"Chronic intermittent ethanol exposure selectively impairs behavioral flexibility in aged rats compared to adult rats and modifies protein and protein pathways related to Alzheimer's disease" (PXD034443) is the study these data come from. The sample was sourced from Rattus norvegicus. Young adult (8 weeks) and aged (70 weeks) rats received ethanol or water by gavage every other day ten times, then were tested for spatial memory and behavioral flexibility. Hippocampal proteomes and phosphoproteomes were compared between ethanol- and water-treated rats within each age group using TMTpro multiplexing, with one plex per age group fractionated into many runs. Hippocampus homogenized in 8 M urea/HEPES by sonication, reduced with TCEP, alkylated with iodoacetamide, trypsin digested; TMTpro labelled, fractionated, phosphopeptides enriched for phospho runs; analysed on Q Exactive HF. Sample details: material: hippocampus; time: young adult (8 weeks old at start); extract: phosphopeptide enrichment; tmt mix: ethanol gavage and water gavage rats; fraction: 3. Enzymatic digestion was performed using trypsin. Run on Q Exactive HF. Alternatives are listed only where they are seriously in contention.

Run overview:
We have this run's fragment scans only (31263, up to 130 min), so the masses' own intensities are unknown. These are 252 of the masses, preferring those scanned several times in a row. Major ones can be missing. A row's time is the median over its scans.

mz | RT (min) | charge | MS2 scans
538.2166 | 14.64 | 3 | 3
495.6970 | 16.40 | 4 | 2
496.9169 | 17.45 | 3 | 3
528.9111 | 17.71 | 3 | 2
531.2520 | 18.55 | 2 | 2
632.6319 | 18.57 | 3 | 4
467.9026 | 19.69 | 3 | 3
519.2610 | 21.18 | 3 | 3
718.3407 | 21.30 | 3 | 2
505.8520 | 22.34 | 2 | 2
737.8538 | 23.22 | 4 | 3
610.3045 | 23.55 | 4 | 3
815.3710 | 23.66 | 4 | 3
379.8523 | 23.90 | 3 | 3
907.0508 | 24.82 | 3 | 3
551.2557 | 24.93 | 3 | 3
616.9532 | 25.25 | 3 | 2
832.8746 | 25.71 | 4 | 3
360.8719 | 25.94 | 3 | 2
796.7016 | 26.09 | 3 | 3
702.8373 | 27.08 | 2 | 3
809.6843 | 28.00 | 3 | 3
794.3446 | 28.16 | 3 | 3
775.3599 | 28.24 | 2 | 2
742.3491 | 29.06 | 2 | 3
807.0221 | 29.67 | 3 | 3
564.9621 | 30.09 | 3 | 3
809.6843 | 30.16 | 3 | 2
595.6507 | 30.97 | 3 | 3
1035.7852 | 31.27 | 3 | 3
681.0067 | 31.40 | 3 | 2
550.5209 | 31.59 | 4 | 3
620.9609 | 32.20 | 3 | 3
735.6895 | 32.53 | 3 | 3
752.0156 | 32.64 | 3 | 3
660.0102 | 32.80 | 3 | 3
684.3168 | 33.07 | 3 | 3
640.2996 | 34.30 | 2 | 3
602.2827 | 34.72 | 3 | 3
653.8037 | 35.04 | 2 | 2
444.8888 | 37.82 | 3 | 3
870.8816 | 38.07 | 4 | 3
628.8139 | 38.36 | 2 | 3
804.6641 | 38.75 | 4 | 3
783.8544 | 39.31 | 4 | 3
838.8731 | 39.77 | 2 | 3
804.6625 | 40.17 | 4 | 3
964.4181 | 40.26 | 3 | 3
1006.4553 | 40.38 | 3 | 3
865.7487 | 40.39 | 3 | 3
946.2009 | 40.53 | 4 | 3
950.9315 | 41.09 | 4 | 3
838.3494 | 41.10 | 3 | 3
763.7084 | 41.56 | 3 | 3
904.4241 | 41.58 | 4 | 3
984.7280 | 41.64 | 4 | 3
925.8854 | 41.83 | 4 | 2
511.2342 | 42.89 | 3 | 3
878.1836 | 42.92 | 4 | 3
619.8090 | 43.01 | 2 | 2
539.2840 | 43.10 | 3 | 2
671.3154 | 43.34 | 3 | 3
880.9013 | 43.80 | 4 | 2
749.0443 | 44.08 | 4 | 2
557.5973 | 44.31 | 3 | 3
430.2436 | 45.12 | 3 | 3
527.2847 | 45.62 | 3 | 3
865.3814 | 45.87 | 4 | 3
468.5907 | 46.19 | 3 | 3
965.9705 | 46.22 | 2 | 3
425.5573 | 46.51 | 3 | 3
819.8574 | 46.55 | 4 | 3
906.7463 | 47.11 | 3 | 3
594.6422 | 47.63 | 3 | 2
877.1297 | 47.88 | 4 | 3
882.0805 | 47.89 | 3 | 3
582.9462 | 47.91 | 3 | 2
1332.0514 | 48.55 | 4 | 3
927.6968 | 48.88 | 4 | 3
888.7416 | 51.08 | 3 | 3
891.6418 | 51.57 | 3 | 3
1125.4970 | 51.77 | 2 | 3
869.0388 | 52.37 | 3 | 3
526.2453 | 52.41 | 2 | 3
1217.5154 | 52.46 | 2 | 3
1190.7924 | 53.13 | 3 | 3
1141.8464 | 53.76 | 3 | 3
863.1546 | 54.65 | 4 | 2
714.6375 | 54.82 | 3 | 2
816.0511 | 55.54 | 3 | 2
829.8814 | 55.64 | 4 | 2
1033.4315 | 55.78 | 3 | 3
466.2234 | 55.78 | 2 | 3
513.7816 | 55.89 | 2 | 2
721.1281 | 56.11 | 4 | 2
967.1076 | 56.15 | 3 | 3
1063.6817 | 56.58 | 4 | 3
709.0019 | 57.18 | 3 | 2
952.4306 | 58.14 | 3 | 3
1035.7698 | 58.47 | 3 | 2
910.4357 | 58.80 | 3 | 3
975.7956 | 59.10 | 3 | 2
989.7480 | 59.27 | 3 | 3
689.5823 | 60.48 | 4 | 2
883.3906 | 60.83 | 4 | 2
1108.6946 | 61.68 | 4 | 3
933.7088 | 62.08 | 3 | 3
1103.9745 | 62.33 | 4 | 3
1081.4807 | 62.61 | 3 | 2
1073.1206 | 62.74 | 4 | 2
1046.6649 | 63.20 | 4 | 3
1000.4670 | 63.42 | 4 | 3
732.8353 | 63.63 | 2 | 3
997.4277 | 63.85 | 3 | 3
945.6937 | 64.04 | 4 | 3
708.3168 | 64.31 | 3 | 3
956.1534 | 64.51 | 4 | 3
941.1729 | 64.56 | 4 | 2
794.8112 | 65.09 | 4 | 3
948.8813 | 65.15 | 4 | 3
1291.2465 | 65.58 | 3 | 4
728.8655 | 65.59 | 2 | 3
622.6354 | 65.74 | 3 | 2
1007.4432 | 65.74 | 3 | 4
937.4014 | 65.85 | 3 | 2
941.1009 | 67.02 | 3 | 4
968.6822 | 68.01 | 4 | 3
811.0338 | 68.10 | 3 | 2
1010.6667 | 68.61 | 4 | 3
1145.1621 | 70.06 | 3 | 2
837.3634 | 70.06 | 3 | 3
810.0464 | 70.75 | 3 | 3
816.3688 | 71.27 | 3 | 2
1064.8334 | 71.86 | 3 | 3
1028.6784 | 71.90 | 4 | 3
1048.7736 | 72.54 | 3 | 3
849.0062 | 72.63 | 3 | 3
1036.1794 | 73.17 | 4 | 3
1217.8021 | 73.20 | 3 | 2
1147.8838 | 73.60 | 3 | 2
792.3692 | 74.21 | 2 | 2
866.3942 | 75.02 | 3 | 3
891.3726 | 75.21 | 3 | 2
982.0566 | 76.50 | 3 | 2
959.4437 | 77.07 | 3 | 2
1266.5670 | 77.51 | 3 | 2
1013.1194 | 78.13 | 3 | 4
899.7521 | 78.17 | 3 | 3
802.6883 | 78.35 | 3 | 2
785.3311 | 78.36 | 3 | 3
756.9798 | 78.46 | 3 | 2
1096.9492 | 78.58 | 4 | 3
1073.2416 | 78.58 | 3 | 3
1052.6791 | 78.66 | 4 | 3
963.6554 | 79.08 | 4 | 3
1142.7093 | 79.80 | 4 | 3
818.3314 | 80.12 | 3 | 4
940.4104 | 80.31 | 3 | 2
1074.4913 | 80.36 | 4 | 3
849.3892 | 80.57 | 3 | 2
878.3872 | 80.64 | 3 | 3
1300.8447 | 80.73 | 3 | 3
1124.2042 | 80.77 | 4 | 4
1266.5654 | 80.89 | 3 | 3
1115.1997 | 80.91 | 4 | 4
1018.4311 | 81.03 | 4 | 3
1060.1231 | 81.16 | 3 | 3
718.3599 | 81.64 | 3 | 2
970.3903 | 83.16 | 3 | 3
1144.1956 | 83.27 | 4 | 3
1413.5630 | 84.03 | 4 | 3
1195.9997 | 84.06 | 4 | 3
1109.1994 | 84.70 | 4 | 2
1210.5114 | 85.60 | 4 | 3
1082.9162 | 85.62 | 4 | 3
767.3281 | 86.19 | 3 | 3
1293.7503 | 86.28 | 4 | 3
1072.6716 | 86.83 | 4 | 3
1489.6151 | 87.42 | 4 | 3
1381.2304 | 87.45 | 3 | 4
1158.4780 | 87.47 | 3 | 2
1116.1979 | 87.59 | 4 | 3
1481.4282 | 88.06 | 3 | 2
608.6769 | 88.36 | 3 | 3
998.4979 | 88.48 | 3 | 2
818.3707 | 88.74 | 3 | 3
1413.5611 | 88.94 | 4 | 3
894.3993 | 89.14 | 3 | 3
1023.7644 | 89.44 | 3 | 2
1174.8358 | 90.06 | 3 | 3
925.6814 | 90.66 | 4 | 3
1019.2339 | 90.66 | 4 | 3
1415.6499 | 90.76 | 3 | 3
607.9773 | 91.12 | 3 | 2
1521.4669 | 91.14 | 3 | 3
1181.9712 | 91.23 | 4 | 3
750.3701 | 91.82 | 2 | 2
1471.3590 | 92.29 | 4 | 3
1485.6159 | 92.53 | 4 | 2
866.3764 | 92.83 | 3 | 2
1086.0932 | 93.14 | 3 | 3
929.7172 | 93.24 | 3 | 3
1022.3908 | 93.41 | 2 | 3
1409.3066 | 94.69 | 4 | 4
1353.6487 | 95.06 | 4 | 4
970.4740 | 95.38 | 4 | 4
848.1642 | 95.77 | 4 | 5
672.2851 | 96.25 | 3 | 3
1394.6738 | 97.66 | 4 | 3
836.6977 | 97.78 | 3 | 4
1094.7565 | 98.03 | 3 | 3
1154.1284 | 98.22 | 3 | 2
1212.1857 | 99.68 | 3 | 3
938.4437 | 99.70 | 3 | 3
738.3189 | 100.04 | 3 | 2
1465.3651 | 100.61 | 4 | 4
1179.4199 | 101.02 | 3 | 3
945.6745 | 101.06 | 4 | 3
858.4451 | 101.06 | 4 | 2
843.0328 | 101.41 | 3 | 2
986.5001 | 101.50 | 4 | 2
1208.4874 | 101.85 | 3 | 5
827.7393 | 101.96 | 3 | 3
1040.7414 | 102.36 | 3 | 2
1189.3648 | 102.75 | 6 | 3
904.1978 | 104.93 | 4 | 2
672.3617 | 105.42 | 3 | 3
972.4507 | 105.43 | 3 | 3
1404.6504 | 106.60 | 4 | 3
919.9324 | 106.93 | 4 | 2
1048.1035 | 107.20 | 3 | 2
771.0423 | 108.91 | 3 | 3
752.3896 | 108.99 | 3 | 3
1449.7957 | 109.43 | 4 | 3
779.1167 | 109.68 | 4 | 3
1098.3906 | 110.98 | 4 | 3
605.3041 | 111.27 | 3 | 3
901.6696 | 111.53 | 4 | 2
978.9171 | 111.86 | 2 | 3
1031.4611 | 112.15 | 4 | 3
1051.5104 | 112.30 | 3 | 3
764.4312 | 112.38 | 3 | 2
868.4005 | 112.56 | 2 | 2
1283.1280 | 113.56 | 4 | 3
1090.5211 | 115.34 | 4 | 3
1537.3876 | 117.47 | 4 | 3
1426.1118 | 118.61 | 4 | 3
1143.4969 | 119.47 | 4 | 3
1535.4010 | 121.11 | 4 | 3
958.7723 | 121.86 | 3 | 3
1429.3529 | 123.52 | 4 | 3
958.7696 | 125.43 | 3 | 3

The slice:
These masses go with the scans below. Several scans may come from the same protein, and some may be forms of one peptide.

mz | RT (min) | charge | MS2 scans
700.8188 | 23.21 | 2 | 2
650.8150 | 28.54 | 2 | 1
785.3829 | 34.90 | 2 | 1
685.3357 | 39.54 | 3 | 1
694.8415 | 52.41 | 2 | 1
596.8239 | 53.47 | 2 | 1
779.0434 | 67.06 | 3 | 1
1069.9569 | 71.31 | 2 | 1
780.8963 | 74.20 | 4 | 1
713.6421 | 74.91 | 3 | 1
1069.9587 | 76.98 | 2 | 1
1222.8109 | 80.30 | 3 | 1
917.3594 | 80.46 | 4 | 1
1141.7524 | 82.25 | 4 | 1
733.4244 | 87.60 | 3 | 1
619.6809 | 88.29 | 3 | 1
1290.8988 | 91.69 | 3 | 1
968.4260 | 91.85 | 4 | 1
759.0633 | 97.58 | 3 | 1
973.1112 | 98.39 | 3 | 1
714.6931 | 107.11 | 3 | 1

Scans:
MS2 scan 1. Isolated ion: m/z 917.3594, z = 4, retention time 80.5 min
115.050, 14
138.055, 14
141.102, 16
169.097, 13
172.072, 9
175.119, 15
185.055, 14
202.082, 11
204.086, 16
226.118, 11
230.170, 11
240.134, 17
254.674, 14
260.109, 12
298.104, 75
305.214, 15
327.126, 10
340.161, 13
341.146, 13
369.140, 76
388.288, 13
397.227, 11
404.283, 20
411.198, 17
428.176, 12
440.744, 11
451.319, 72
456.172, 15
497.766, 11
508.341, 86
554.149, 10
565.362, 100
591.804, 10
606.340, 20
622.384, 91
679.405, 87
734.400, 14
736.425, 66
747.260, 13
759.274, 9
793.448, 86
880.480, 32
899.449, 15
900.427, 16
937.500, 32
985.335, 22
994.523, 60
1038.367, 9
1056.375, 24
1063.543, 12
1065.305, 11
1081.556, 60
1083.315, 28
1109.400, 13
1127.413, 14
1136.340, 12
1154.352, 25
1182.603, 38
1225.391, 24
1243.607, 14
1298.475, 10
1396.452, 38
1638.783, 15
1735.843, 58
Potential peptides:
* (ac)-ADS(ph)ASES(ph)DTDAAGGGPAAMQSSC(cam)SATSGGSGGGGGGK(tmtpro), possible, 60%
* (ac)-ADS(ph)ASESDT(ph)DAAGGGPAAMQSSC(cam)SATSGGSGGGGGGK(tmtpro), unlikely, 30%
Same sequence; the site is what is uncertain.
Protein: Coiled-coil domain containing 6 (Ccdc6, D4AEK9)
Fragment matches for the first candidate:
m/z 451.319: y1 +K(tmtpro)
m/z 508.341: y2 +G
m/z 254.674: y2++
m/z 565.362: y3 +G
m/z 622.384: y4 +G
m/z 679.405: y5 +G
m/z 736.425: y6 +G
m/z 793.448: y7 +G
m/z 397.227: y7++
m/z 880.480: y8 +S
m/z 440.744: y8++
m/z 937.500: y9 +G
m/z 994.523: y10 +G
m/z 497.766: y10++
m/z 1081.556: y11 +S
m/z 1182.603: y12 +T
m/z 591.804: y12++
m/z 554.149: b5
m/z 1063.543: y11-H2O
m/z 298.104: b3-H3PO4
m/z 369.140: b4-H3PO4
m/z 456.172: b5-H3PO4
m/z 1083.315: b10-H3PO4
m/z 1154.352: b11-H3PO4
m/z 1225.391: b12-H3PO4
m/z 1396.452: b15-H3PO4
m/z 115.050: GG internal
m/z 141.102: PA-CO internal
m/z 169.097: PA internal
m/z 172.072: GGG internal
m/z 202.082: SGG internal
m/z 226.118: GPA internal
m/z 240.134: PAA internal
m/z 260.109: MQ internal
m/z 305.214: intact tag

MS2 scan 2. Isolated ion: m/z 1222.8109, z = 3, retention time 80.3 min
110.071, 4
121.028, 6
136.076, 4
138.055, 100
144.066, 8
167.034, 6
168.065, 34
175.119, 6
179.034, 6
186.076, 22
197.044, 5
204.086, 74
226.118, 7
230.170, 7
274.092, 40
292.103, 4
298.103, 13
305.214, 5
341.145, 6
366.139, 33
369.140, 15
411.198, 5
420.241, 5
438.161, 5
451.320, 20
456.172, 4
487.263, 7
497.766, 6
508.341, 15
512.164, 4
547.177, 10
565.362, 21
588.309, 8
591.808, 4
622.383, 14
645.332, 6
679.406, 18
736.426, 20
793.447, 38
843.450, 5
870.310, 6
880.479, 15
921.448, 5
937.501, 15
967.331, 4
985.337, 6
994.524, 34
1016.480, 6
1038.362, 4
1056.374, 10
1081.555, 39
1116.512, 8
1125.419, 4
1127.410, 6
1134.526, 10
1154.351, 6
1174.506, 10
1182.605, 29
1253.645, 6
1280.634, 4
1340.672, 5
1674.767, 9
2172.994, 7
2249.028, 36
Potential peptides:
* (ac)-ADS(ph)ASES(ph)DTDAAGGGPAAMQSSC(cam)SATSGGSGGGGGGK(tmtpro), possible, 45%
* (ac)-ADS(ph)ASESDT(ph)DAAGGGPAAMQSSC(cam)SATSGGSGGGGGGK(tmtpro), unlikely, 20%
* (ac)-ADS(ph)AS(ph)ESDTDAAGGGPAAMQSSC(cam)SATSGGSGGGGGGK(tmtpro), unlikely, 10%
* (ac)-ADSAS(ph)ES(ph)DTDAAGGGPAAMQSSC(cam)SATSGGSGGGGGGK(tmtpro), unlikely, 10%
Same sequence; the site is what is uncertain.
Protein: Coiled-coil domain containing 6 (Ccdc6, D4AEK9), if the peptide is right
Fragment matches for the first candidate:
m/z 451.320: y1 +K(tmtpro)
m/z 508.341: y2 +G
m/z 565.362: y3 +G
m/z 622.383: y4 +G
m/z 679.406: y5 +G
m/z 736.426: y6 +G
m/z 793.447: y7 +G
m/z 880.479: y8 +S
m/z 937.501: y9 +G
m/z 994.524: y10 +G
m/z 497.766: y10++
m/z 1081.555: y11 +S
m/z 1182.605: y12 +T
m/z 591.808: y12++
m/z 1253.645: y13 +A
m/z 1340.672: y14 +S
m/z 1674.767: y17 +SSC(cam)
m/z 2172.994: y22
m/z 298.103: b3-H3PO4
m/z 369.140: b4-H3PO4
m/z 456.172: b5-H3PO4
m/z 1154.351: b11-H3PO4
m/z 226.118: GPA internal
m/z 305.214: intact tag

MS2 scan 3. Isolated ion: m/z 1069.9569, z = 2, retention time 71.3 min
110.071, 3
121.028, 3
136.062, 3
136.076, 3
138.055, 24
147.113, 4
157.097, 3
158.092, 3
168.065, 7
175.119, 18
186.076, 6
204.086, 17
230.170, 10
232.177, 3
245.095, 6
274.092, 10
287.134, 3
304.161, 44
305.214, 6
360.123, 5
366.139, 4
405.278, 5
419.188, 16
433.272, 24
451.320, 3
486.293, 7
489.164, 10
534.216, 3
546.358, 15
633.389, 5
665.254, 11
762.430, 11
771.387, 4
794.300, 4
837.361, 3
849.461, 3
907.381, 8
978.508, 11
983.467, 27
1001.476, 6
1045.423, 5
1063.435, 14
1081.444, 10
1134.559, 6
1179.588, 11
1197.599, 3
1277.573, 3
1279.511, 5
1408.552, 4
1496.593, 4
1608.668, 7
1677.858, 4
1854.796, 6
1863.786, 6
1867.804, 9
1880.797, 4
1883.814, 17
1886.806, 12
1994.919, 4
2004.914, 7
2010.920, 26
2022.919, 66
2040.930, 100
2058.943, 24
Potential peptides:
* (tmtpro)-QLSESESS(ph)LEMDDER, possible, 60%
* (tmtpro)-QLSESES(ph)SLEMDDER, possible, 40%
Same sequence; the site is what is uncertain.
Protein: Coiled-coil domain containing 6 (Ccdc6, D4AEK9)
Fragment matches for the first candidate:
m/z 175.119: y1 +R
m/z 304.161: y2 +E
m/z 419.188: y3 +D
m/z 534.216: y4 +D
m/z 665.254: y5 +M
m/z 794.300: y6 +E
m/z 907.381: y7 +L
m/z 433.272: b1 +(tmtpro)-Q
m/z 546.358: b2 +L
m/z 633.389: b3 +S
m/z 762.430: b4 +E
m/z 849.461: b5 +S
m/z 978.508: b6 +E
m/z 158.092: y1-NH3
m/z 287.134: y2-NH3
m/z 1063.435: y9-H3PO4
m/z 1279.511: y11-H3PO4
m/z 1408.552: y12-H3PO4
m/z 1608.668: y14-H3PO4
m/z 1134.559: b8-H3PO4
m/z 405.278: a1
m/z 305.214: intact tag

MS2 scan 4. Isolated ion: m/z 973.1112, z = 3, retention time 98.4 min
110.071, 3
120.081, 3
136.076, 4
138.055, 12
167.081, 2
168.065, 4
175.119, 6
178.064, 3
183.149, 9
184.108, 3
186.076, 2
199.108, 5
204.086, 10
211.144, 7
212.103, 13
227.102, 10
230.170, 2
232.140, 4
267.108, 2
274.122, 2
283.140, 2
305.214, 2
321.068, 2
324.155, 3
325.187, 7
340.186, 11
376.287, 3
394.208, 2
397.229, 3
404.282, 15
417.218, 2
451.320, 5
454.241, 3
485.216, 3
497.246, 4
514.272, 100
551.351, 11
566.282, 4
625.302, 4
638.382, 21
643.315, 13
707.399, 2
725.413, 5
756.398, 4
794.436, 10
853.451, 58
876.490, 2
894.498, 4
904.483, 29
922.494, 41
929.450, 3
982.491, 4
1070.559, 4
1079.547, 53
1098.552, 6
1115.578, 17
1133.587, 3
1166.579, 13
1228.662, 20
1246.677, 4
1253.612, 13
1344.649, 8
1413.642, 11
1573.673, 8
Potential peptides:
* (tmtpro)-VFSSS(ph)QPNLC(cam)C(cam)SSPEPLEPGGAGR, confident, 98%
Protein: Multiple C2 and transmembrane domain-containing protein 1 (Mctp1, D4ABL6)
Fragment matches:
m/z 175.119: y1 +R
m/z 232.140: y2 +G
m/z 417.218: y5 +GGA
m/z 514.272: y6 +P
m/z 643.315: y7 +E
m/z 756.398: y8 +L
m/z 853.451: y9 +P
m/z 982.491: y10 +E
m/z 1079.547: y11 +P
m/z 1166.579: y12 +S
m/z 1253.612: y13 +S
m/z 1413.642: y14 +C(cam)
m/z 1573.673: y15 +C(cam)
m/z 404.282: b1 +(tmtpro)-V
m/z 551.351: b2 +F
m/z 638.382: b3 +S
m/z 725.413: b4 +S
m/z 1344.649: b9
m/z 497.246: y6-NH3
m/z 625.302: y7-H2O
m/z 707.399: b4-H2O
m/z 794.436: b5-H3PO4
m/z 922.494: b6-H3PO4
m/z 1133.587: b8-H3PO4
m/z 1246.677: b9-H3PO4
m/z 376.287: a1
m/z 183.149: PL-CO internal
m/z 184.108: PN-CO internal
m/z 199.108: PE-CO internal
m/z 211.144: PL internal
m/z 212.103: PN internal
m/z 227.102: PE internal
m/z 274.122: LC(cam) internal
m/z 283.140: PGGA internal
m/z 321.068: C(cam)C(cam) internal
m/z 324.155: PEP internal
m/z 325.187: PNL internal
m/z 340.186: EPL internal
m/z 485.216: PNLC(cam) internal
m/z 566.282: PEPLE internal
m/z 120.081: F immonium
m/z 305.214: intact tag

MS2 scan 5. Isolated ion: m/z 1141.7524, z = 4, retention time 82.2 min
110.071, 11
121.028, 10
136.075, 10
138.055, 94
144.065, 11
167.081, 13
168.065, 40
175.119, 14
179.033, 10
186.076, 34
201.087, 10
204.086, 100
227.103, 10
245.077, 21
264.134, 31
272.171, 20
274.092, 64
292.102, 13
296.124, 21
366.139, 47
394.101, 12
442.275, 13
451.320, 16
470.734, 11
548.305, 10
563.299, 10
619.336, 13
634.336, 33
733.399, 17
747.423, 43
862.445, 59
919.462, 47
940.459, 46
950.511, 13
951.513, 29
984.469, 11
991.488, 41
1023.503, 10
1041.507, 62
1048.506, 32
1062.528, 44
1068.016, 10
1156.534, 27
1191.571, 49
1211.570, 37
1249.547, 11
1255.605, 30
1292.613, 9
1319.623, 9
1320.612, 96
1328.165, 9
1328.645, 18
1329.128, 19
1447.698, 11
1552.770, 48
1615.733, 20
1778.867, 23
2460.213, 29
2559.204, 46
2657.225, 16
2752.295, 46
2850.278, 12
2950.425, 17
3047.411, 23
Potential peptides:
* (tmtpro)-EEALDEAEEPES(ph)PPPPPRS(ph)PS(ph)PEPTVVDTPSHASQSAR, probable, 85%
Protein: Arginine-glutamic acid dipeptide repeats protein (Rere, Q62901)
Fragment matches:
m/z 175.119: y1 +R
m/z 940.459: y9
m/z 470.734: y9++
m/z 1041.507: y10 +T
m/z 1156.534: y11 +D
m/z 1255.605: y12 +V
m/z 1552.770: y15 +PTV
m/z 1778.867: y17 +PE
m/z 563.299: b2 +(tmtpro)-EE
m/z 634.336: b3 +A
m/z 747.423: b4 +L
m/z 862.445: b5 +D
m/z 991.488: b6 +E
m/z 1062.528: b7 +A
m/z 1191.571: b8 +E
m/z 1320.612: b9 +E
m/z 1023.503: y10-H2O
m/z 2559.204: y24-H3PO4
m/z 1615.733: b12-H3PO4
m/z 1292.613: a9
m/z 201.087: EA internal
m/z 227.103: EP internal
m/z 245.077: DE internal
m/z 394.101: PES(ph) internal
m/z 110.071: H immonium

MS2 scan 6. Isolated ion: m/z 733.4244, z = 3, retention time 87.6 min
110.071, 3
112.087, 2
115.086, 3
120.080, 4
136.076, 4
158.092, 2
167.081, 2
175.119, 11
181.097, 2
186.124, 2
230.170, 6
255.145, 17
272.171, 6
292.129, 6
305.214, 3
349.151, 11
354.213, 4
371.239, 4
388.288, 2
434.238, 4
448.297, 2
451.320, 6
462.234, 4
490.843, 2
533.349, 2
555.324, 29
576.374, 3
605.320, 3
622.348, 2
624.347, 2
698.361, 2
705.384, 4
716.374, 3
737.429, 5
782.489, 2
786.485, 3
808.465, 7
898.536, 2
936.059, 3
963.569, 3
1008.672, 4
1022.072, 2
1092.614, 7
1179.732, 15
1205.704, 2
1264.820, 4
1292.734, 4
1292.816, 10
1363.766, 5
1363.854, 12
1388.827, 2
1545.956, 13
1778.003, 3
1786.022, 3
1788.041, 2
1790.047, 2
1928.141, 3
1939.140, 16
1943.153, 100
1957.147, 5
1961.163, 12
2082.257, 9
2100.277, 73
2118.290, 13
Potential peptides:
* (tmtpro)-K(tmtpro)ASIGNIALS(ph)PSPVR, probable, 95%
Protein: SH3-containing GRB2-like protein 3-interacting protein 1 (Sgip1, P0DJJ3)
Fragment matches:
m/z 175.119: y1 +R
m/z 371.239: y3 +PV
m/z 186.124: y3++
m/z 555.324: y5 +PS
m/z 448.297: b3++ +(tmtpro)-K(tmtpro)AS
m/z 1008.672: b4 +I
m/z 533.349: b5++ +G
m/z 1179.732: b6 +N
m/z 1292.816: b7 +I
m/z 1363.854: b8 +A
m/z 158.092: y1-NH3
m/z 354.213: y3-NH3
m/z 624.347: y6-H3PO4
m/z 737.429: y7-H3PO4
m/z 808.465: y8-H3PO4
m/z 1092.614: y11-H3PO4
m/z 1205.704: y12-H3PO4
m/z 1292.734: y13-H3PO4
m/z 1363.766: y14-H3PO4
m/z 1545.956: b10-H3PO4
m/z 1264.820: a7
m/z 112.087: R-NH3 immonium
m/z 305.214: intact tag

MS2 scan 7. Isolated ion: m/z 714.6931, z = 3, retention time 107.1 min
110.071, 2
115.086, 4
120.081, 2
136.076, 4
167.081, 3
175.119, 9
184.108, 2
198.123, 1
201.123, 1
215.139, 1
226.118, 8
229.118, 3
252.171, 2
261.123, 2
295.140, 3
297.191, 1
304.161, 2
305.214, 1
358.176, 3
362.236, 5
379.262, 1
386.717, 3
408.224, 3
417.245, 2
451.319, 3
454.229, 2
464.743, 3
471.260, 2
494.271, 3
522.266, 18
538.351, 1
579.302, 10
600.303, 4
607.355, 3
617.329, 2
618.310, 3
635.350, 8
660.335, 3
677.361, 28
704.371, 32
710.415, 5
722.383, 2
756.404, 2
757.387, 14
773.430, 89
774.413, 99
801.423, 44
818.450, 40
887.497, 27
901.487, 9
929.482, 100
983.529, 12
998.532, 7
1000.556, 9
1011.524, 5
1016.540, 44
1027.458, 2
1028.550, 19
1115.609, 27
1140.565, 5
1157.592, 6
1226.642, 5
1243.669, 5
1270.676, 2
Potential peptides:
* (tmtpro)-GC(cam)IS(ph)PQVELPPYLER, confident, 99%
Protein: WD and tetratricopeptide repeats protein 1 (Wdtc1, A6ISW4)
Fragment matches:
m/z 175.119: y1 +R
m/z 304.161: y2 +E
m/z 417.245: y3 +L
m/z 677.361: y5 +PY
m/z 774.413: y6 +P
m/z 887.497: y7 +L
m/z 1016.540: y8 +E
m/z 1115.609: y9 +V
m/z 1243.669: y10 +Q
m/z 362.236: b1 +(tmtpro)-G
m/z 522.266: b2 +C(cam)
m/z 635.350: b3 +I
m/z 1027.458: b6 +S(ph)PQ
m/z 660.335: y5-NH3
m/z 756.404: y6-H2O
m/z 757.387: y6-NH3
m/z 998.532: y8-H2O
m/z 1226.642: y10-NH3
m/z 704.371: b4-H3PO4
m/z 801.423: b5-H3PO4
m/z 929.482: b6-H3PO4
m/z 1028.550: b7-H3PO4
m/z 1157.592: b8-H3PO4
m/z 1270.676: b9-H3PO4
m/z 494.271: a2
m/z 607.355: a3
m/z 198.123: PQ-CO internal
m/z 201.123: VE-CO internal
m/z 226.118: PQ internal
m/z 229.118: VE internal
m/z 261.123: PY internal
m/z 358.176: PPY internal
m/z 454.229: PQVE internal
m/z 471.260: LPPY internal
m/z 600.303: PPYLE internal
m/z 136.076: Y immonium
m/z 305.214: intact tag

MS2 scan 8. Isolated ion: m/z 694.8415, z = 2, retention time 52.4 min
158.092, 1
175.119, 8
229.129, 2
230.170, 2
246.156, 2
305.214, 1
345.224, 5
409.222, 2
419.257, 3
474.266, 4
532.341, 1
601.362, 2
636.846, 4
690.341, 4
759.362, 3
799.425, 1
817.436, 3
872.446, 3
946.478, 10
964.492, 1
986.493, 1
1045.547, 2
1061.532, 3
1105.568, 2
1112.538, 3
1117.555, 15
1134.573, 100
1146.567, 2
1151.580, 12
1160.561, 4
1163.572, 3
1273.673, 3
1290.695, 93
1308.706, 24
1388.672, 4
Potential peptides:
* (tmtpro)-NLS(ph)SEEVAR, confident, 98%
Protein: SH3-containing GRB2-like protein 3-interacting protein 1 (Sgip1, P0DJJ3)
Fragment matches:
m/z 175.119: y1 +R
m/z 246.156: y2 +A
m/z 345.224: y3 +V
m/z 474.266: y4 +E
m/z 690.341: y6 +SE
m/z 419.257: b1 +(tmtpro)-N
m/z 532.341: b2 +L
m/z 158.092: y1-NH3
m/z 229.129: y2-NH3
m/z 759.362: y7-H3PO4
m/z 872.446: y8-H3PO4
m/z 601.362: b3-H3PO4
m/z 817.436: b5-H3PO4
m/z 946.478: b6-H3PO4
m/z 1045.547: b7-H3PO4
m/z 1388.672: prec
m/z 305.214: intact tag

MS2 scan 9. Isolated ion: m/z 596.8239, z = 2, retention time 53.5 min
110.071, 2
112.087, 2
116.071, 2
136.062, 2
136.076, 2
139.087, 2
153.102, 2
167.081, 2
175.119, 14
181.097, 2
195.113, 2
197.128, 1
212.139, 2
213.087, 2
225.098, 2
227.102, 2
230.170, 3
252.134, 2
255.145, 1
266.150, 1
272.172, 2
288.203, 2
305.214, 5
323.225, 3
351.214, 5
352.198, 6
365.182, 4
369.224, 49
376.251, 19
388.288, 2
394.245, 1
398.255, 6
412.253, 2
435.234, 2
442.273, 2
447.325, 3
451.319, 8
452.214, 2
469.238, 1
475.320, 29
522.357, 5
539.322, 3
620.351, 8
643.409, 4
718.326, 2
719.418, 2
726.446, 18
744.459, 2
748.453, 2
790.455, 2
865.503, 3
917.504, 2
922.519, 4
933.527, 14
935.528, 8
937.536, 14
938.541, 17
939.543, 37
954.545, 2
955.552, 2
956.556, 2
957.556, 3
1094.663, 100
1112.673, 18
Potential peptides:
* (tmtpro)-AVPAT(ph)PPR, confident, 99%
Protein: SH3-containing GRB2-like protein 3-interacting protein 1 (Sgip1, P0DJJ3)
Fragment matches:
m/z 175.119: y1 +R
m/z 272.172: y2 +P
m/z 369.224: y3 +P
m/z 718.326: y6 +PAT(ph)
m/z 376.251: b1 +(tmtpro)-A
m/z 475.320: b2 +V
m/z 643.409: b4 +PA
m/z 255.145: y2-NH3
m/z 351.214: y3-H2O
m/z 352.198: y3-NH3
m/z 620.351: y6-H3PO4
m/z 719.418: y7-H3PO4
m/z 726.446: b5-H3PO4
m/z 447.325: a2
m/z 112.087: R-NH3 immonium
m/z 305.214: intact tag

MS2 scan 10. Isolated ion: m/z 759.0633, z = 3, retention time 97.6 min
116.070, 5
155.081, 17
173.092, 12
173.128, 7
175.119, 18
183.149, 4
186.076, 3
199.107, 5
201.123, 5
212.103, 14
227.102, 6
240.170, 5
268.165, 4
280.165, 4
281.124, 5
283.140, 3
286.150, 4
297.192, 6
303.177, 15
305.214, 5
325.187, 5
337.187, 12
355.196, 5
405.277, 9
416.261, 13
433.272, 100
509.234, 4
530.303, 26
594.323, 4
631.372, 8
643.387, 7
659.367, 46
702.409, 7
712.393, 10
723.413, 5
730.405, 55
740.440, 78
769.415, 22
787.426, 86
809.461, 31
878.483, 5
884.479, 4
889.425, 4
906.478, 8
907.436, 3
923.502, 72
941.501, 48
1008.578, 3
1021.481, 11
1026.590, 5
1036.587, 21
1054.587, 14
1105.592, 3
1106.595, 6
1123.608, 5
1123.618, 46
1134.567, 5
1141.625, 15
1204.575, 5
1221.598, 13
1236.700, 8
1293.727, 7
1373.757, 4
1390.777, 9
Potential peptides:
* (tmtpro)-QPEAGPGLSLNS(ph)PINIQR, confident, 99%
Protein: FERM and PDZ domain-containing protein 4 (Frmpd3, A0A8I5ZZJ0)
Fragment matches:
m/z 175.119: y1 +R
m/z 303.177: y2 +Q
m/z 416.261: y3 +I
m/z 530.303: y4 +N
m/z 643.387: y5 +I
m/z 740.440: y6 +P
m/z 907.436: y7 +S(ph)
m/z 1021.481: y8 +N
m/z 1134.567: y9 +L
m/z 1221.598: y10 +S
m/z 433.272: b1 +(tmtpro)-Q
m/z 659.367: b3 +PE
m/z 730.405: b4 +A
m/z 787.426: b5 +G
m/z 884.479: b6 +P
m/z 941.501: b7 +G
m/z 1054.587: b8 +L
m/z 1141.625: b9 +S
m/z 286.150: y2-NH3
m/z 723.413: y6-NH3
m/z 809.461: y7-H3PO4
m/z 889.425: y7-H2O
m/z 1123.618: y10-H3PO4
m/z 1204.575: y10-NH3
m/z 1293.727: y12-H3PO4
m/z 1390.777: y13-H3PO4
m/z 712.393: b4-H2O
m/z 769.415: b5-H2O
m/z 1123.608: b9-H2O
m/z 1236.700: b10-H2O
m/z 405.277: a1
m/z 631.372: a3
m/z 702.409: a4
m/z 1026.590: a8
m/z 155.081: GP internal
m/z 173.128: LS-CO internal
m/z 199.107: PE-CO internal
m/z 201.123: LS internal
m/z 212.103: GPG internal
m/z 227.102: PE internal
m/z 268.165: PGL internal
m/z 283.140: AGPG internal
m/z 325.187: PIN internal
m/z 355.196: PGLS internal
m/z 509.234: PEAGPG internal
m/z 305.214: intact tag

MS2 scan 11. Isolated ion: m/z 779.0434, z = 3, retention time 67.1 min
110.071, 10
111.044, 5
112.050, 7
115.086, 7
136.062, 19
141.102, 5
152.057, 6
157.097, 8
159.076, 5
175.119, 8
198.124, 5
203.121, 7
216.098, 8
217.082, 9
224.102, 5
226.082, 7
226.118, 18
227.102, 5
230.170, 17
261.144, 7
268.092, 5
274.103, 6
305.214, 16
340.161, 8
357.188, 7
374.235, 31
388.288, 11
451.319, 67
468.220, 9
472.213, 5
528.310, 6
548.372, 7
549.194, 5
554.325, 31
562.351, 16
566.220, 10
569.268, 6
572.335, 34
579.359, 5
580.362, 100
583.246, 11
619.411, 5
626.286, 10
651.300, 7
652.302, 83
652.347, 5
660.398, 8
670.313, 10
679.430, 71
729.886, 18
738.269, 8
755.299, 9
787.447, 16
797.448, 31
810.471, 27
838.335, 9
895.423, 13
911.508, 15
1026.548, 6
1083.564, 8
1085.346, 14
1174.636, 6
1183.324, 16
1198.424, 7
Potential peptides:
* (tmtpro)-S(ph)PTPQNQDGDTMVEK(tmtpro), confident, 99%
Protein: GRAM domain containing 1B (Gramd1b, A0ABK0LIC7)
Fragment matches:
m/z 451.319: y1 +K(tmtpro)
m/z 580.362: y2 +E
m/z 679.430: y3 +V
m/z 810.471: y4 +M
m/z 1026.548: y6 +DT
m/z 1083.564: y7 +G
m/z 472.213: b1 +(tmtpro)-S(ph)
m/z 569.268: b2 +P
m/z 670.313: b3 +T
m/z 895.423: b5 +PQ
m/z 562.351: y2-H2O
m/z 572.335: b3-H3PO4
m/z 652.302: b3-H2O
m/z 797.448: b5-H3PO4
m/z 198.124: PQ-CO internal
m/z 217.082: DT internal
m/z 226.118: PQ internal
m/z 274.103: GDT internal
m/z 340.161: PQN internal
m/z 468.220: PQNQ internal
m/z 583.246: PQNQD internal
m/z 305.214: intact tag

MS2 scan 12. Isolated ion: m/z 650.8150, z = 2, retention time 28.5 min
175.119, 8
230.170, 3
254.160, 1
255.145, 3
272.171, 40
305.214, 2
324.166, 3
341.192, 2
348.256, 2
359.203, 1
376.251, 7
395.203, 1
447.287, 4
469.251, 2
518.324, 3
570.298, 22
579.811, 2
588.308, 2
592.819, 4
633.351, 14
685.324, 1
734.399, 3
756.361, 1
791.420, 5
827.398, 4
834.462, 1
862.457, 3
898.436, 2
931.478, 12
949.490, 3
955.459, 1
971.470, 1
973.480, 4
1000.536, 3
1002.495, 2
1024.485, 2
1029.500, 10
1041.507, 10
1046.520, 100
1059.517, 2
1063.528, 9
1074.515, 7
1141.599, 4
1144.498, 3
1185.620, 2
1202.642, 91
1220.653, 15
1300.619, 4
Potential peptides:
* (tmtpro)-AAADTGAS(ph)PR, confident, 99%
Protein: peptidylprolyl isomerase (Fkbp15, A0A8I6A7U0)
Fragment matches:
m/z 175.119: y1 +R
m/z 272.171: y2 +P
m/z 376.251: b1 +(tmtpro)-A
m/z 447.287: b2 +A
m/z 518.324: b3 +A
m/z 633.351: b4 +D
m/z 734.399: b5 +T
m/z 791.420: b6 +G
m/z 862.457: b7 +A
m/z 254.160: y2-H2O
m/z 255.145: y2-NH3
m/z 341.192: y3-H3PO4
m/z 469.251: y5-H3PO4
m/z 570.298: y6-H3PO4
m/z 685.324: y7-H3PO4
m/z 756.361: y8-H3PO4
m/z 827.398: y9-H3PO4
m/z 931.478: b8-H3PO4
m/z 348.256: a1
m/z 834.462: a7
m/z 1300.619: prec
m/z 305.214: intact tag

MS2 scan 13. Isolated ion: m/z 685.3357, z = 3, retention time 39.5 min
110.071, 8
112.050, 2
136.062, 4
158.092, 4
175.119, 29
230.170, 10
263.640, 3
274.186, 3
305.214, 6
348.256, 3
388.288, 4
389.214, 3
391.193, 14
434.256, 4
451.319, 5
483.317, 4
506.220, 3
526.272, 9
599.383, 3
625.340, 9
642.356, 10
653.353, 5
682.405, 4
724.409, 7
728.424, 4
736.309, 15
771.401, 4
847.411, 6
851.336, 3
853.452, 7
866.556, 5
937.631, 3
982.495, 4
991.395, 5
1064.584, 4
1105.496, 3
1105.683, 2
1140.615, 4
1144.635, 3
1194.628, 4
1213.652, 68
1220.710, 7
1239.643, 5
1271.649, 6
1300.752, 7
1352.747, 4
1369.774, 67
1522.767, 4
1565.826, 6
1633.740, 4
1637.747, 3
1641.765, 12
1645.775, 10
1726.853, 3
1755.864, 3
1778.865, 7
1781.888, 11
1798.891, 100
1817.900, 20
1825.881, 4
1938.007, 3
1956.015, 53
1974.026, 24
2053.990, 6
Potential peptides:
* (tmtpro)-EK(tmtpro)VAS(ph)DTEDTDR, confident, 99%
Protein: Arginine-glutamic acid dipeptide repeats protein (Rere, Q62901)
Fragment matches:
m/z 175.119: y1 +R
m/z 391.193: y3 +TD
m/z 506.220: y4 +D
m/z 736.309: y6 +TE
m/z 851.336: y7 +D
m/z 434.256: b1 +(tmtpro)-E
m/z 866.556: b2 +K(tmtpro)
m/z 483.317: b3++ +V
m/z 158.092: y1-NH3
m/z 991.395: y9-H3PO4
m/z 1522.767: y11-H3PO4
m/z 1105.683: b5-H3PO4
m/z 1220.710: b6-H3PO4
m/z 1565.826: b9-H3PO4
m/z 1781.888: b11-H3PO4
m/z 937.631: a3
m/z 2053.990: prec
m/z 305.214: intact tag

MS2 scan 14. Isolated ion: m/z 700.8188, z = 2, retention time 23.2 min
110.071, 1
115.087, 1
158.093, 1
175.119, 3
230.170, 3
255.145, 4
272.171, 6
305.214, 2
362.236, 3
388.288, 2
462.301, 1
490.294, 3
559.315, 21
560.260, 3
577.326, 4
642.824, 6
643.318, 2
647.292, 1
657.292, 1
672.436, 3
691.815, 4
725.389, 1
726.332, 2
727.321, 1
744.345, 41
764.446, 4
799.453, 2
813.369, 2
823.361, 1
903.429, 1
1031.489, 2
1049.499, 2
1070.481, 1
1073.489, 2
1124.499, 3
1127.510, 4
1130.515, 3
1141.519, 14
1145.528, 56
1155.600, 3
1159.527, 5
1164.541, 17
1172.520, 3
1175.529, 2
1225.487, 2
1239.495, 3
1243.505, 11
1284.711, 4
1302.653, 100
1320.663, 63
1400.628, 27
Potential peptides:
* (tmtpro)-GQS(ph)PSC(cam)QPR, confident, 99%
Protein: FERM and PDZ domain-containing protein 4 (Frmpd3, A0A8I5ZZJ0)
Fragment matches:
m/z 175.119: y1 +R
m/z 272.171: y2 +P
m/z 560.260: y4 +C(cam)Q
m/z 647.292: y5 +S
m/z 744.345: y6 +P
m/z 362.236: b1 +(tmtpro)-G
m/z 490.294: b2 +Q
m/z 657.292: b3 +S(ph)
m/z 158.093: y1-NH3
m/z 255.145: y2-NH3
m/z 726.332: y6-H2O
m/z 727.321: y6-NH3
m/z 813.369: y7-H3PO4
m/z 559.315: b3-H3PO4
m/z 823.361: b5-H2O
m/z 903.429: b6-H3PO4
m/z 1031.489: b7-H3PO4
m/z 462.301: a2
m/z 691.815: prec-H2O++
m/z 1400.628: prec
m/z 305.214: intact tag

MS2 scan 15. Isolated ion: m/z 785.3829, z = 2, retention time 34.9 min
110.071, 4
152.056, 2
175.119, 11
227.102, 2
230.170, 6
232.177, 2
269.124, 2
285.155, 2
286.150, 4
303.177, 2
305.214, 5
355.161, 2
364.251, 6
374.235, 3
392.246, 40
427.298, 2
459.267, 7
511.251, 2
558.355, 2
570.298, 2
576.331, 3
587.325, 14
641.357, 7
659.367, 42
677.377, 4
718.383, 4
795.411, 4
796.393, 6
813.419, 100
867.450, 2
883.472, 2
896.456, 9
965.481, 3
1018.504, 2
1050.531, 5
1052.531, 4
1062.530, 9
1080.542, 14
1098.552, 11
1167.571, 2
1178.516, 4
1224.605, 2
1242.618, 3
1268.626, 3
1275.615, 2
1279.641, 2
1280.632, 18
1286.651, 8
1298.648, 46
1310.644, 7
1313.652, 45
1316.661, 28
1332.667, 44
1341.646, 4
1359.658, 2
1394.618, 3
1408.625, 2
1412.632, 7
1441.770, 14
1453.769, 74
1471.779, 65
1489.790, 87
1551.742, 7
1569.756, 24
Potential peptides:
* (tmtpro)-SPST(ph)PEQGVQR, confident, 99%
Protein: GRAM domain containing 1B (Gramd1b, A0ABK0LIC7)
Fragment matches:
m/z 175.119: y1 +R
m/z 303.177: y2 +Q
m/z 459.267: y4 +GV
m/z 587.325: y5 +Q
m/z 813.419: y7 +PE
m/z 1178.516: y10 +PST(ph)
m/z 392.246: b1 +(tmtpro)-S
m/z 576.331: b3 +PS
m/z 286.150: y2-NH3
m/z 570.298: y5-NH3
m/z 795.411: y7-H2O
m/z 796.393: y7-NH3
m/z 896.456: y8-H3PO4
m/z 1080.542: y10-H3PO4
m/z 659.367: b4-H3PO4
m/z 364.251: a1
m/z 1569.756: prec
m/z 285.155: QGV internal
m/z 355.161: PEQ internal
m/z 511.251: PEQGV internal
m/z 305.214: intact tag

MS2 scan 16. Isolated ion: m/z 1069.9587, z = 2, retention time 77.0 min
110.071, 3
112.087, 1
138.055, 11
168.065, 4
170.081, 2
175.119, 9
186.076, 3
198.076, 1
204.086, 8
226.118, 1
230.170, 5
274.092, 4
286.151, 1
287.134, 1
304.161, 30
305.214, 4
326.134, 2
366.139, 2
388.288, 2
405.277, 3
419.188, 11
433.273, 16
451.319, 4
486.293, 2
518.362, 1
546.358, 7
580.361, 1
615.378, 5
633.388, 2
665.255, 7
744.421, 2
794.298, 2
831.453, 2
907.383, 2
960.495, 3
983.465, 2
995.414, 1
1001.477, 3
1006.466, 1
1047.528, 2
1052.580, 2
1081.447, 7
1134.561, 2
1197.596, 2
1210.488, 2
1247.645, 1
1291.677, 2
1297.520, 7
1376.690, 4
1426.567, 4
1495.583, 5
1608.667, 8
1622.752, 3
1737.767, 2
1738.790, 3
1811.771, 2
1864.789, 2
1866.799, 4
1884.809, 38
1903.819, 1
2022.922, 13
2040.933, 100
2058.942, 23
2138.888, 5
Potential peptides:
* (tmtpro)-QLS(ph)ESESSLEMDDER, confident, 98%
Protein: Coiled-coil domain containing 6 (Ccdc6, D4AEK9)
Fragment matches:
m/z 175.119: y1 +R
m/z 304.161: y2 +E
m/z 419.188: y3 +D
m/z 665.255: y5 +MD
m/z 794.298: y6 +E
m/z 907.383: y7 +L
m/z 1081.447: y9 +SS
m/z 1210.488: y10 +E
m/z 1297.520: y11 +S
m/z 1426.567: y12 +E
m/z 433.273: b1 +(tmtpro)-Q
m/z 546.358: b2 +L
m/z 286.151: y2-H2O
m/z 287.134: y2-NH3
m/z 1495.583: y13-H3PO4
m/z 1608.667: y14-H3PO4
m/z 615.378: b3-H3PO4
m/z 744.421: b4-H3PO4
m/z 831.453: b5-H3PO4
m/z 960.495: b6-H3PO4
m/z 1047.528: b7-H3PO4
m/z 1134.561: b8-H3PO4
m/z 1247.645: b9-H3PO4
m/z 1376.690: b10-H3PO4
m/z 1622.752: b12-H3PO4
m/z 1737.767: b13-H3PO4
m/z 405.277: a1
m/z 518.362: a2
m/z 112.087: R-NH3 immonium
m/z 305.214: intact tag

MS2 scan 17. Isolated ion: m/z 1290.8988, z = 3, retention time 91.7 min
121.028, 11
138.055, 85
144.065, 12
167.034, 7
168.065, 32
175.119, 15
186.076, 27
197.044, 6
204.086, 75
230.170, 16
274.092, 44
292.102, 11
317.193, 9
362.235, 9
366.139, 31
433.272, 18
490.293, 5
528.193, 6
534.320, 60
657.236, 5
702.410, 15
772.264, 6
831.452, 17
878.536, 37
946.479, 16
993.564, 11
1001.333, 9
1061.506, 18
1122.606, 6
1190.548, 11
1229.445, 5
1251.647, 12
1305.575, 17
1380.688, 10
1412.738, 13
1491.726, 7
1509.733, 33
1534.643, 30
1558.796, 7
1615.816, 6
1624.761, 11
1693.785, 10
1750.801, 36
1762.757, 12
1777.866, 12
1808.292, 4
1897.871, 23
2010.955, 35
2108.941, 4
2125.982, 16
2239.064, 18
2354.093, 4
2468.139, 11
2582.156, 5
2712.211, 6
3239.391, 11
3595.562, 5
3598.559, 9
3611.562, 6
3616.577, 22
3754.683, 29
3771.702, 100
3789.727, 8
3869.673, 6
Potential peptides:
* (tmtpro)-GATPAEDDEDNDIDLFGS(ph)DEEEEDK(tmtpro)EAAR, confident, 99%
Protein: Pyrroline-5-carboxylate reductase 3 (Pycr3, A0A8I5Y6S6)
Fragment matches:
m/z 175.119: y1 +R
m/z 317.193: y3 +AA
m/z 878.536: y5 +K(tmtpro)E
m/z 993.564: y6 +D
m/z 1122.606: y7 +E
m/z 1251.647: y8 +E
m/z 1380.688: y9 +E
m/z 1509.733: y10 +E
m/z 1624.761: y11 +D
m/z 2108.941: y15
m/z 362.235: b1 +(tmtpro)-G
m/z 433.272: b2 +A
m/z 534.320: b3 +T
m/z 702.410: b5 +PA
m/z 831.452: b6 +E
m/z 946.479: b7 +D
m/z 1061.506: b8 +D
m/z 1190.548: b9 +E
m/z 1305.575: b10 +D
m/z 1534.643: b12 +ND
m/z 1762.757: b14 +ID
m/z 1491.726: y10-H2O
m/z 1693.785: y12-H3PO4
m/z 1750.801: y13-H3PO4
m/z 1897.871: y14-H3PO4
m/z 2010.955: y15-H3PO4
m/z 2125.982: y16-H3PO4
m/z 2239.064: y17-H3PO4
m/z 2354.093: y18-H3PO4
m/z 2468.139: y19-H3PO4
m/z 2712.211: y21-H3PO4
m/z 3239.391: y26-H3PO4
m/z 528.193: PAEDD internal
m/z 657.236: PAEDDE internal

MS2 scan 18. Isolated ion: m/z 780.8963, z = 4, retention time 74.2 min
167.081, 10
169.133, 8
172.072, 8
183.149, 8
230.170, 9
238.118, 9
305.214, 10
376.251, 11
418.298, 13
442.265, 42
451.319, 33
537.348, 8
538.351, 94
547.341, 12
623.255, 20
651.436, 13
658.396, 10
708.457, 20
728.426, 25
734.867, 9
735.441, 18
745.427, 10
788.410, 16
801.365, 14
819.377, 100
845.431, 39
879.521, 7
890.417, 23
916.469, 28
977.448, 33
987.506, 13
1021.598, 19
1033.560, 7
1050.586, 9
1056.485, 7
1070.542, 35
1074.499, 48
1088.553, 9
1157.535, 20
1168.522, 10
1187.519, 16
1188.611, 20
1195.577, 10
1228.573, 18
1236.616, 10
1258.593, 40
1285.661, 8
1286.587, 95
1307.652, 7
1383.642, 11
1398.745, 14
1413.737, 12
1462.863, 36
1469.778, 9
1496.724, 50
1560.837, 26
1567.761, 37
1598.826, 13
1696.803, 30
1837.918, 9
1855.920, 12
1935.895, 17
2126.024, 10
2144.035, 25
Potential peptides:
* (tmtpro)-RQSS(ph)PSC(cam)VPIAETSSVGNGNGISK(tmtpro), likely, 75%
* (tmtpro)-RQS(ph)SPSC(cam)VPIAETSSVGNGNGISK(tmtpro), unlikely, 10%
* (tmtpro)-RQSSPS(ph)C(cam)VPIAETSSVGNGNGISK(tmtpro), unlikely, 10%
Same sequence; the site is what is uncertain.
Protein: Mitogen-activated protein kinase kinase kinase kinase (Map4k5, A0A8I6AJ75)
Fragment matches for the first candidate:
m/z 451.319: y1 +K(tmtpro)
m/z 538.351: y2 +S
m/z 651.436: y3 +I
m/z 708.457: y4 +G
m/z 879.521: y6 +GN
m/z 1050.586: y8 +GN
m/z 1187.519: b7
m/z 1286.587: b8 +V
m/z 1383.642: b9 +P
m/z 1496.724: b10 +I
m/z 1567.761: b11 +A
m/z 1696.803: b12 +E
m/z 1033.560: y8-NH3
m/z 658.396: b3-H2O
m/z 745.427: b4-H3PO4
m/z 1188.611: b8-H3PO4
m/z 1285.661: b9-H3PO4
m/z 1398.745: b10-H3PO4
m/z 1469.778: b11-H3PO4
m/z 1598.826: b12-H3PO4
m/z 890.417: b13-H2O++
m/z 977.448: b15-H2O++
m/z 1258.593: a8
m/z 172.072: GN internal
m/z 305.214: intact tag

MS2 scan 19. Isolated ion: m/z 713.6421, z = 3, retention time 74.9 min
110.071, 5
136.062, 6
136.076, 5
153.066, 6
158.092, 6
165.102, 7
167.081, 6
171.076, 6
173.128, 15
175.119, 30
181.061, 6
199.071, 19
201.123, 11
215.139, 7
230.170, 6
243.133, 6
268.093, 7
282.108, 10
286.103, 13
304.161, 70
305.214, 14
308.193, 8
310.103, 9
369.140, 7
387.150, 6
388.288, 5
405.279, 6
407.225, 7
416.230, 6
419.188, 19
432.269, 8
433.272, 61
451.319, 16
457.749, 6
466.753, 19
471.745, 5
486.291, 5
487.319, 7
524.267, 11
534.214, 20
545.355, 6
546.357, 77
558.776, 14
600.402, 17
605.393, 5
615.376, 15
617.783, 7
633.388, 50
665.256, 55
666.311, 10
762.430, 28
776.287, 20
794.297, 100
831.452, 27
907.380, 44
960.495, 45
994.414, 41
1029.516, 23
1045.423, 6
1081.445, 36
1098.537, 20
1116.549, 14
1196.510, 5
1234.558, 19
The same neutral mass as scan 16, at another charge, but 2 min earlier. A modification may sit on another residue here, which would move the fragments between the two sites. Shared peaks include scan 16's b2, y1, y2, y3, y5, y6, y7 and y9.
Potential peptides:
* (tmtpro)-QLSES(ph)ESSLEMDDER, confident, 98%
Protein: Coiled-coil domain containing 6 (Ccdc6, D4AEK9)
Fragment matches:
m/z 175.119: y1 +R
m/z 304.161: y2 +E
m/z 419.188: y3 +D
m/z 534.214: y4 +D
m/z 665.256: y5 +M
m/z 794.297: y6 +E
m/z 907.380: y7 +L
m/z 994.414: y8 +S
m/z 1081.445: y9 +S
m/z 433.272: b1 +(tmtpro)-Q
m/z 546.357: b2 +L
m/z 633.388: b3 +S
m/z 762.430: b4 +E
m/z 158.092: y1-NH3
m/z 776.287: y6-H2O
m/z 615.376: b3-H2O
m/z 831.452: b5-H3PO4
m/z 960.495: b6-H3PO4
m/z 405.279: a1
m/z 605.393: a3
m/z 173.128: LS-CO internal
m/z 201.123: LS internal
m/z 215.139: LE-CO internal
m/z 243.133: LE internal
m/z 305.214: intact tag

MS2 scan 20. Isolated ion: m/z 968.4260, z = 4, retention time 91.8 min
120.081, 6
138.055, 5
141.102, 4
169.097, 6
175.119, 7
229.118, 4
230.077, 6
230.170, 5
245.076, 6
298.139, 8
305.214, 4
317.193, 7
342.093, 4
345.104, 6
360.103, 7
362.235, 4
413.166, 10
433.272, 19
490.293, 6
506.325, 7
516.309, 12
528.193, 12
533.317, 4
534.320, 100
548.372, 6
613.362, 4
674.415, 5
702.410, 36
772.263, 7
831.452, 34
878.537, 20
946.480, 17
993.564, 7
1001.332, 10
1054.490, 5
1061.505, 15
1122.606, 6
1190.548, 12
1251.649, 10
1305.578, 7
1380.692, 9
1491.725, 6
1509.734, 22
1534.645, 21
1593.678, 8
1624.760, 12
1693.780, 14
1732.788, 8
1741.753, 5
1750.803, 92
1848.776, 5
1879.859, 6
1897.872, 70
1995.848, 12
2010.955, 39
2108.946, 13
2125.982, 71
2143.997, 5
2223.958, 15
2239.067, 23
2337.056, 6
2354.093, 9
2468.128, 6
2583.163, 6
Same neutral mass as scan 17, at another charge and at about the same time. Recurring here: that scan's y5, y6, y7, y8, y9, y10, y11 and y15.
Potential peptides:
* (tmtpro)-GATPAEDDEDNDIDLFGS(ph)DEEEEDK(tmtpro)EAAR, confident, 99%
Protein: Pyrroline-5-carboxylate reductase 3 (Pycr3, A0A8I5Y6S6)
Fragment matches:
m/z 175.119: y1 +R
m/z 317.193: y3 +AA
m/z 878.537: y5 +K(tmtpro)E
m/z 993.564: y6 +D
m/z 1122.606: y7 +E
m/z 1251.649: y8 +E
m/z 1380.692: y9 +E
m/z 1509.734: y10 +E
m/z 1624.760: y11 +D
m/z 1848.776: y13 +GS(ph)
m/z 1995.848: y14 +F
m/z 2108.946: y15 +L
m/z 2223.958: y16 +D
m/z 2337.056: y17 +I
m/z 362.235: b1 +(tmtpro)-G
m/z 433.272: b2 +A
m/z 534.320: b3 +T
m/z 702.410: b5 +PA
m/z 831.452: b6 +E
m/z 946.480: b7 +D
m/z 1061.505: b8 +D
m/z 1190.548: b9 +E
m/z 1305.578: b10 +D
m/z 1534.645: b12 +ND
m/z 1491.725: y10-H2O
m/z 1693.780: y12-H3PO4
m/z 1750.803: y13-H3PO4
m/z 1897.872: y14-H3PO4
m/z 2010.955: y15-H3PO4
m/z 2125.982: y16-H3PO4
m/z 2239.067: y17-H3PO4
m/z 2354.093: y18-H3PO4
m/z 2468.128: y19-H3PO4
m/z 2583.163: y20-H3PO4
m/z 516.309: b3-H2O
m/z 613.362: b4-H2O
m/z 506.325: a3
m/z 674.415: a5
m/z 141.102: PA-CO internal
m/z 169.097: PA internal
m/z 229.118: DI internal
m/z 230.077: DN internal
m/z 245.076: ED internal
m/z 298.139: PAE internal
m/z 342.093: EDD-H2O internal
m/z 345.104: DND internal
m/z 360.103: EDD internal
m/z 413.166: PAED internal
m/z 528.193: PAEDD internal
m/z 120.081: F immonium
m/z 305.214: intact tag

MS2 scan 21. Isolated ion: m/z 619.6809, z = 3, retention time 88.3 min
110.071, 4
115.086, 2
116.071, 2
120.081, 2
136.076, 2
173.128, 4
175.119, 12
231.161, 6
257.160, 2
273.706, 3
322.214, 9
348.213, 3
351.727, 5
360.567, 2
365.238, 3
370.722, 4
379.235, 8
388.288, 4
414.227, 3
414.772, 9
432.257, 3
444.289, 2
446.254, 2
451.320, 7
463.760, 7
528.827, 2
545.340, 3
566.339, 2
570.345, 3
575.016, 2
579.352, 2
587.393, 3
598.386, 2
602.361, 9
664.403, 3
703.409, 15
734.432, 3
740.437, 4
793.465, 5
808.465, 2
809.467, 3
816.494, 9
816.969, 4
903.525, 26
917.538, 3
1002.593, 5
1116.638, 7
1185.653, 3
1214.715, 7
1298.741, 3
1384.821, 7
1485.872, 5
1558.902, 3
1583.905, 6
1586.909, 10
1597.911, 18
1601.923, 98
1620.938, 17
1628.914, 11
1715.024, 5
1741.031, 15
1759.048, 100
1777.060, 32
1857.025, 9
Potential peptides:
* (tmtpro)-RLS(ph)NVSLTGLGTVR, confident, 99%
Protein: Serine/threonine-protein kinase D1 (Prkd1, Q9WTQ1)
Fragment matches:
m/z 175.119: y1 +R
m/z 432.257: y4 +GTV
m/z 545.340: y5 +L
m/z 602.361: y6 +G
m/z 703.409: y7 +T
m/z 816.494: y8 +L
m/z 903.525: y9 +S
m/z 1002.593: y10 +V
m/z 1116.638: y11 +N
m/z 231.161: b1++ +(tmtpro)-R
m/z 257.160: y2-NH3
m/z 1185.653: y12-H3PO4
m/z 1298.741: y13-H3PO4
m/z 322.214: b3-H3PO4++
m/z 379.235: b4-H3PO4++
m/z 528.827: b7-H3PO4++
m/z 579.352: b8-H3PO4++
m/z 1214.715: b9-H3PO4
m/z 664.403: b10-H3PO4++
m/z 1384.821: b11-H3PO4
m/z 1485.872: b12-H3PO4
m/z 1857.025: prec

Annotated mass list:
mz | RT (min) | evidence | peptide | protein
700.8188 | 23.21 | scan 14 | (tmtpro)-GQS(ph)PSC(cam)QPR | Frmpd3
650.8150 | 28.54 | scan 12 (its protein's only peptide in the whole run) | (tmtpro)-AAADTGAS(ph)PR | Fkbp15 (rests on one peptide)
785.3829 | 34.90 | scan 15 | (tmtpro)-SPST(ph)PEQGVQR | Gramd1b
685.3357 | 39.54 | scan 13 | (tmtpro)-EK(tmtpro)VAS(ph)DTEDTDR | Rere
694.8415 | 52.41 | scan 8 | (tmtpro)-NLS(ph)SEEVAR | Sgip1
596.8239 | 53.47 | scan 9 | (tmtpro)-AVPAT(ph)PPR | Sgip1
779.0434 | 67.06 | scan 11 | (tmtpro)-S(ph)PTPQNQDGDTMVEK(tmtpro) | Gramd1b
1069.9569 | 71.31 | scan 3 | (tmtpro)-QLSESESS(ph)LEMDDER (site uncertain) | Ccdc6
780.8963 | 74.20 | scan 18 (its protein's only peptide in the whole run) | (tmtpro)-RQSS(ph)PSC(cam)VPIAETSSVGNGNGISK(tmtpro) (site uncertain) | Map4k5 (rests on one peptide)
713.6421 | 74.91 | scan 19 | (tmtpro)-QLSES(ph)ESSLEMDDER | Ccdc6
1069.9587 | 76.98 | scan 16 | (tmtpro)-QLS(ph)ESESSLEMDDER | Ccdc6
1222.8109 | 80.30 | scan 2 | (ac)-ADS(ph)ASES(ph)DTDAAGGGPAAMQSSC(cam)SATSGGSGGGGGGK(tmtpro) (only a guess) | Ccdc6, if the peptide is right
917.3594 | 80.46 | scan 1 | (ac)-ADS(ph)ASES(ph)DTDAAGGGPAAMQSSC(cam)SATSGGSGGGGGGK(tmtpro) (site uncertain) | Ccdc6
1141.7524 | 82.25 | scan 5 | (tmtpro)-EEALDEAEEPES(ph)PPPPPRS(ph)PS(ph)PEPTVVDTPSHASQSAR | Rere
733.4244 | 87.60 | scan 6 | (tmtpro)-K(tmtpro)ASIGNIALS(ph)PSPVR | Sgip1
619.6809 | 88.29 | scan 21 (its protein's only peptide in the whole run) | (tmtpro)-RLS(ph)NVSLTGLGTVR | Prkd1 (rests on one peptide)
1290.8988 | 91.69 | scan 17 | (tmtpro)-GATPAEDDEDNDIDLFGS(ph)DEEEEDK(tmtpro)EAAR | Pycr3
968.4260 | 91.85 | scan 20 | (tmtpro)-GATPAEDDEDNDIDLFGS(ph)DEEEEDK(tmtpro)EAAR | Pycr3
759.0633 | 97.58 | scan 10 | (tmtpro)-QPEAGPGLSLNS(ph)PINIQR | Frmpd3
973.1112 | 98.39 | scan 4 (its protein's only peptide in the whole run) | (tmtpro)-VFSSS(ph)QPNLC(cam)C(cam)SSPEPLEPGGAGR | Mctp1 (rests on one peptide)
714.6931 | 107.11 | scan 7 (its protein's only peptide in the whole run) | (tmtpro)-GC(cam)IS(ph)PQVELPPYLER | Wdtc1 (rests on one peptide)

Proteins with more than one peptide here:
- Scans 1, 3, 16 and 19: 2 peptides of Coiled-coil domain containing 6 (Ccdc6, D4AEK9). These scans cover residues 2-38 and 314-328 of its 470 residues. Scan 2 may belong here too.
- Scans 5 and 13: 2 peptides of Arginine-glutamic acid dipeptide repeats protein (Rere, Q62901). These scans cover residues 651-662 and 1087-1124 of its 1559 residues.
- Scans 6, 8 and 9: 3 peptides of SH3-containing GRB2-like protein 3-interacting protein 1 (Sgip1, P0DJJ3). These scans cover residues 140-154, 167-175 and 255-262 of its 827 residues.
- Scans 10 and 14: 2 peptides of FERM and PDZ domain-containing protein 4 (Frmpd3, A0A8I5ZZJ0). These scans cover residues 1164-1172 and 1336-1353 of its 1769 residues.
- Scans 11 and 15: 2 peptides of GRAM domain containing 1B (Gramd1b, A0ABK0LIC7). These scans cover residues 174-188 and 197-207 of its 882 residues.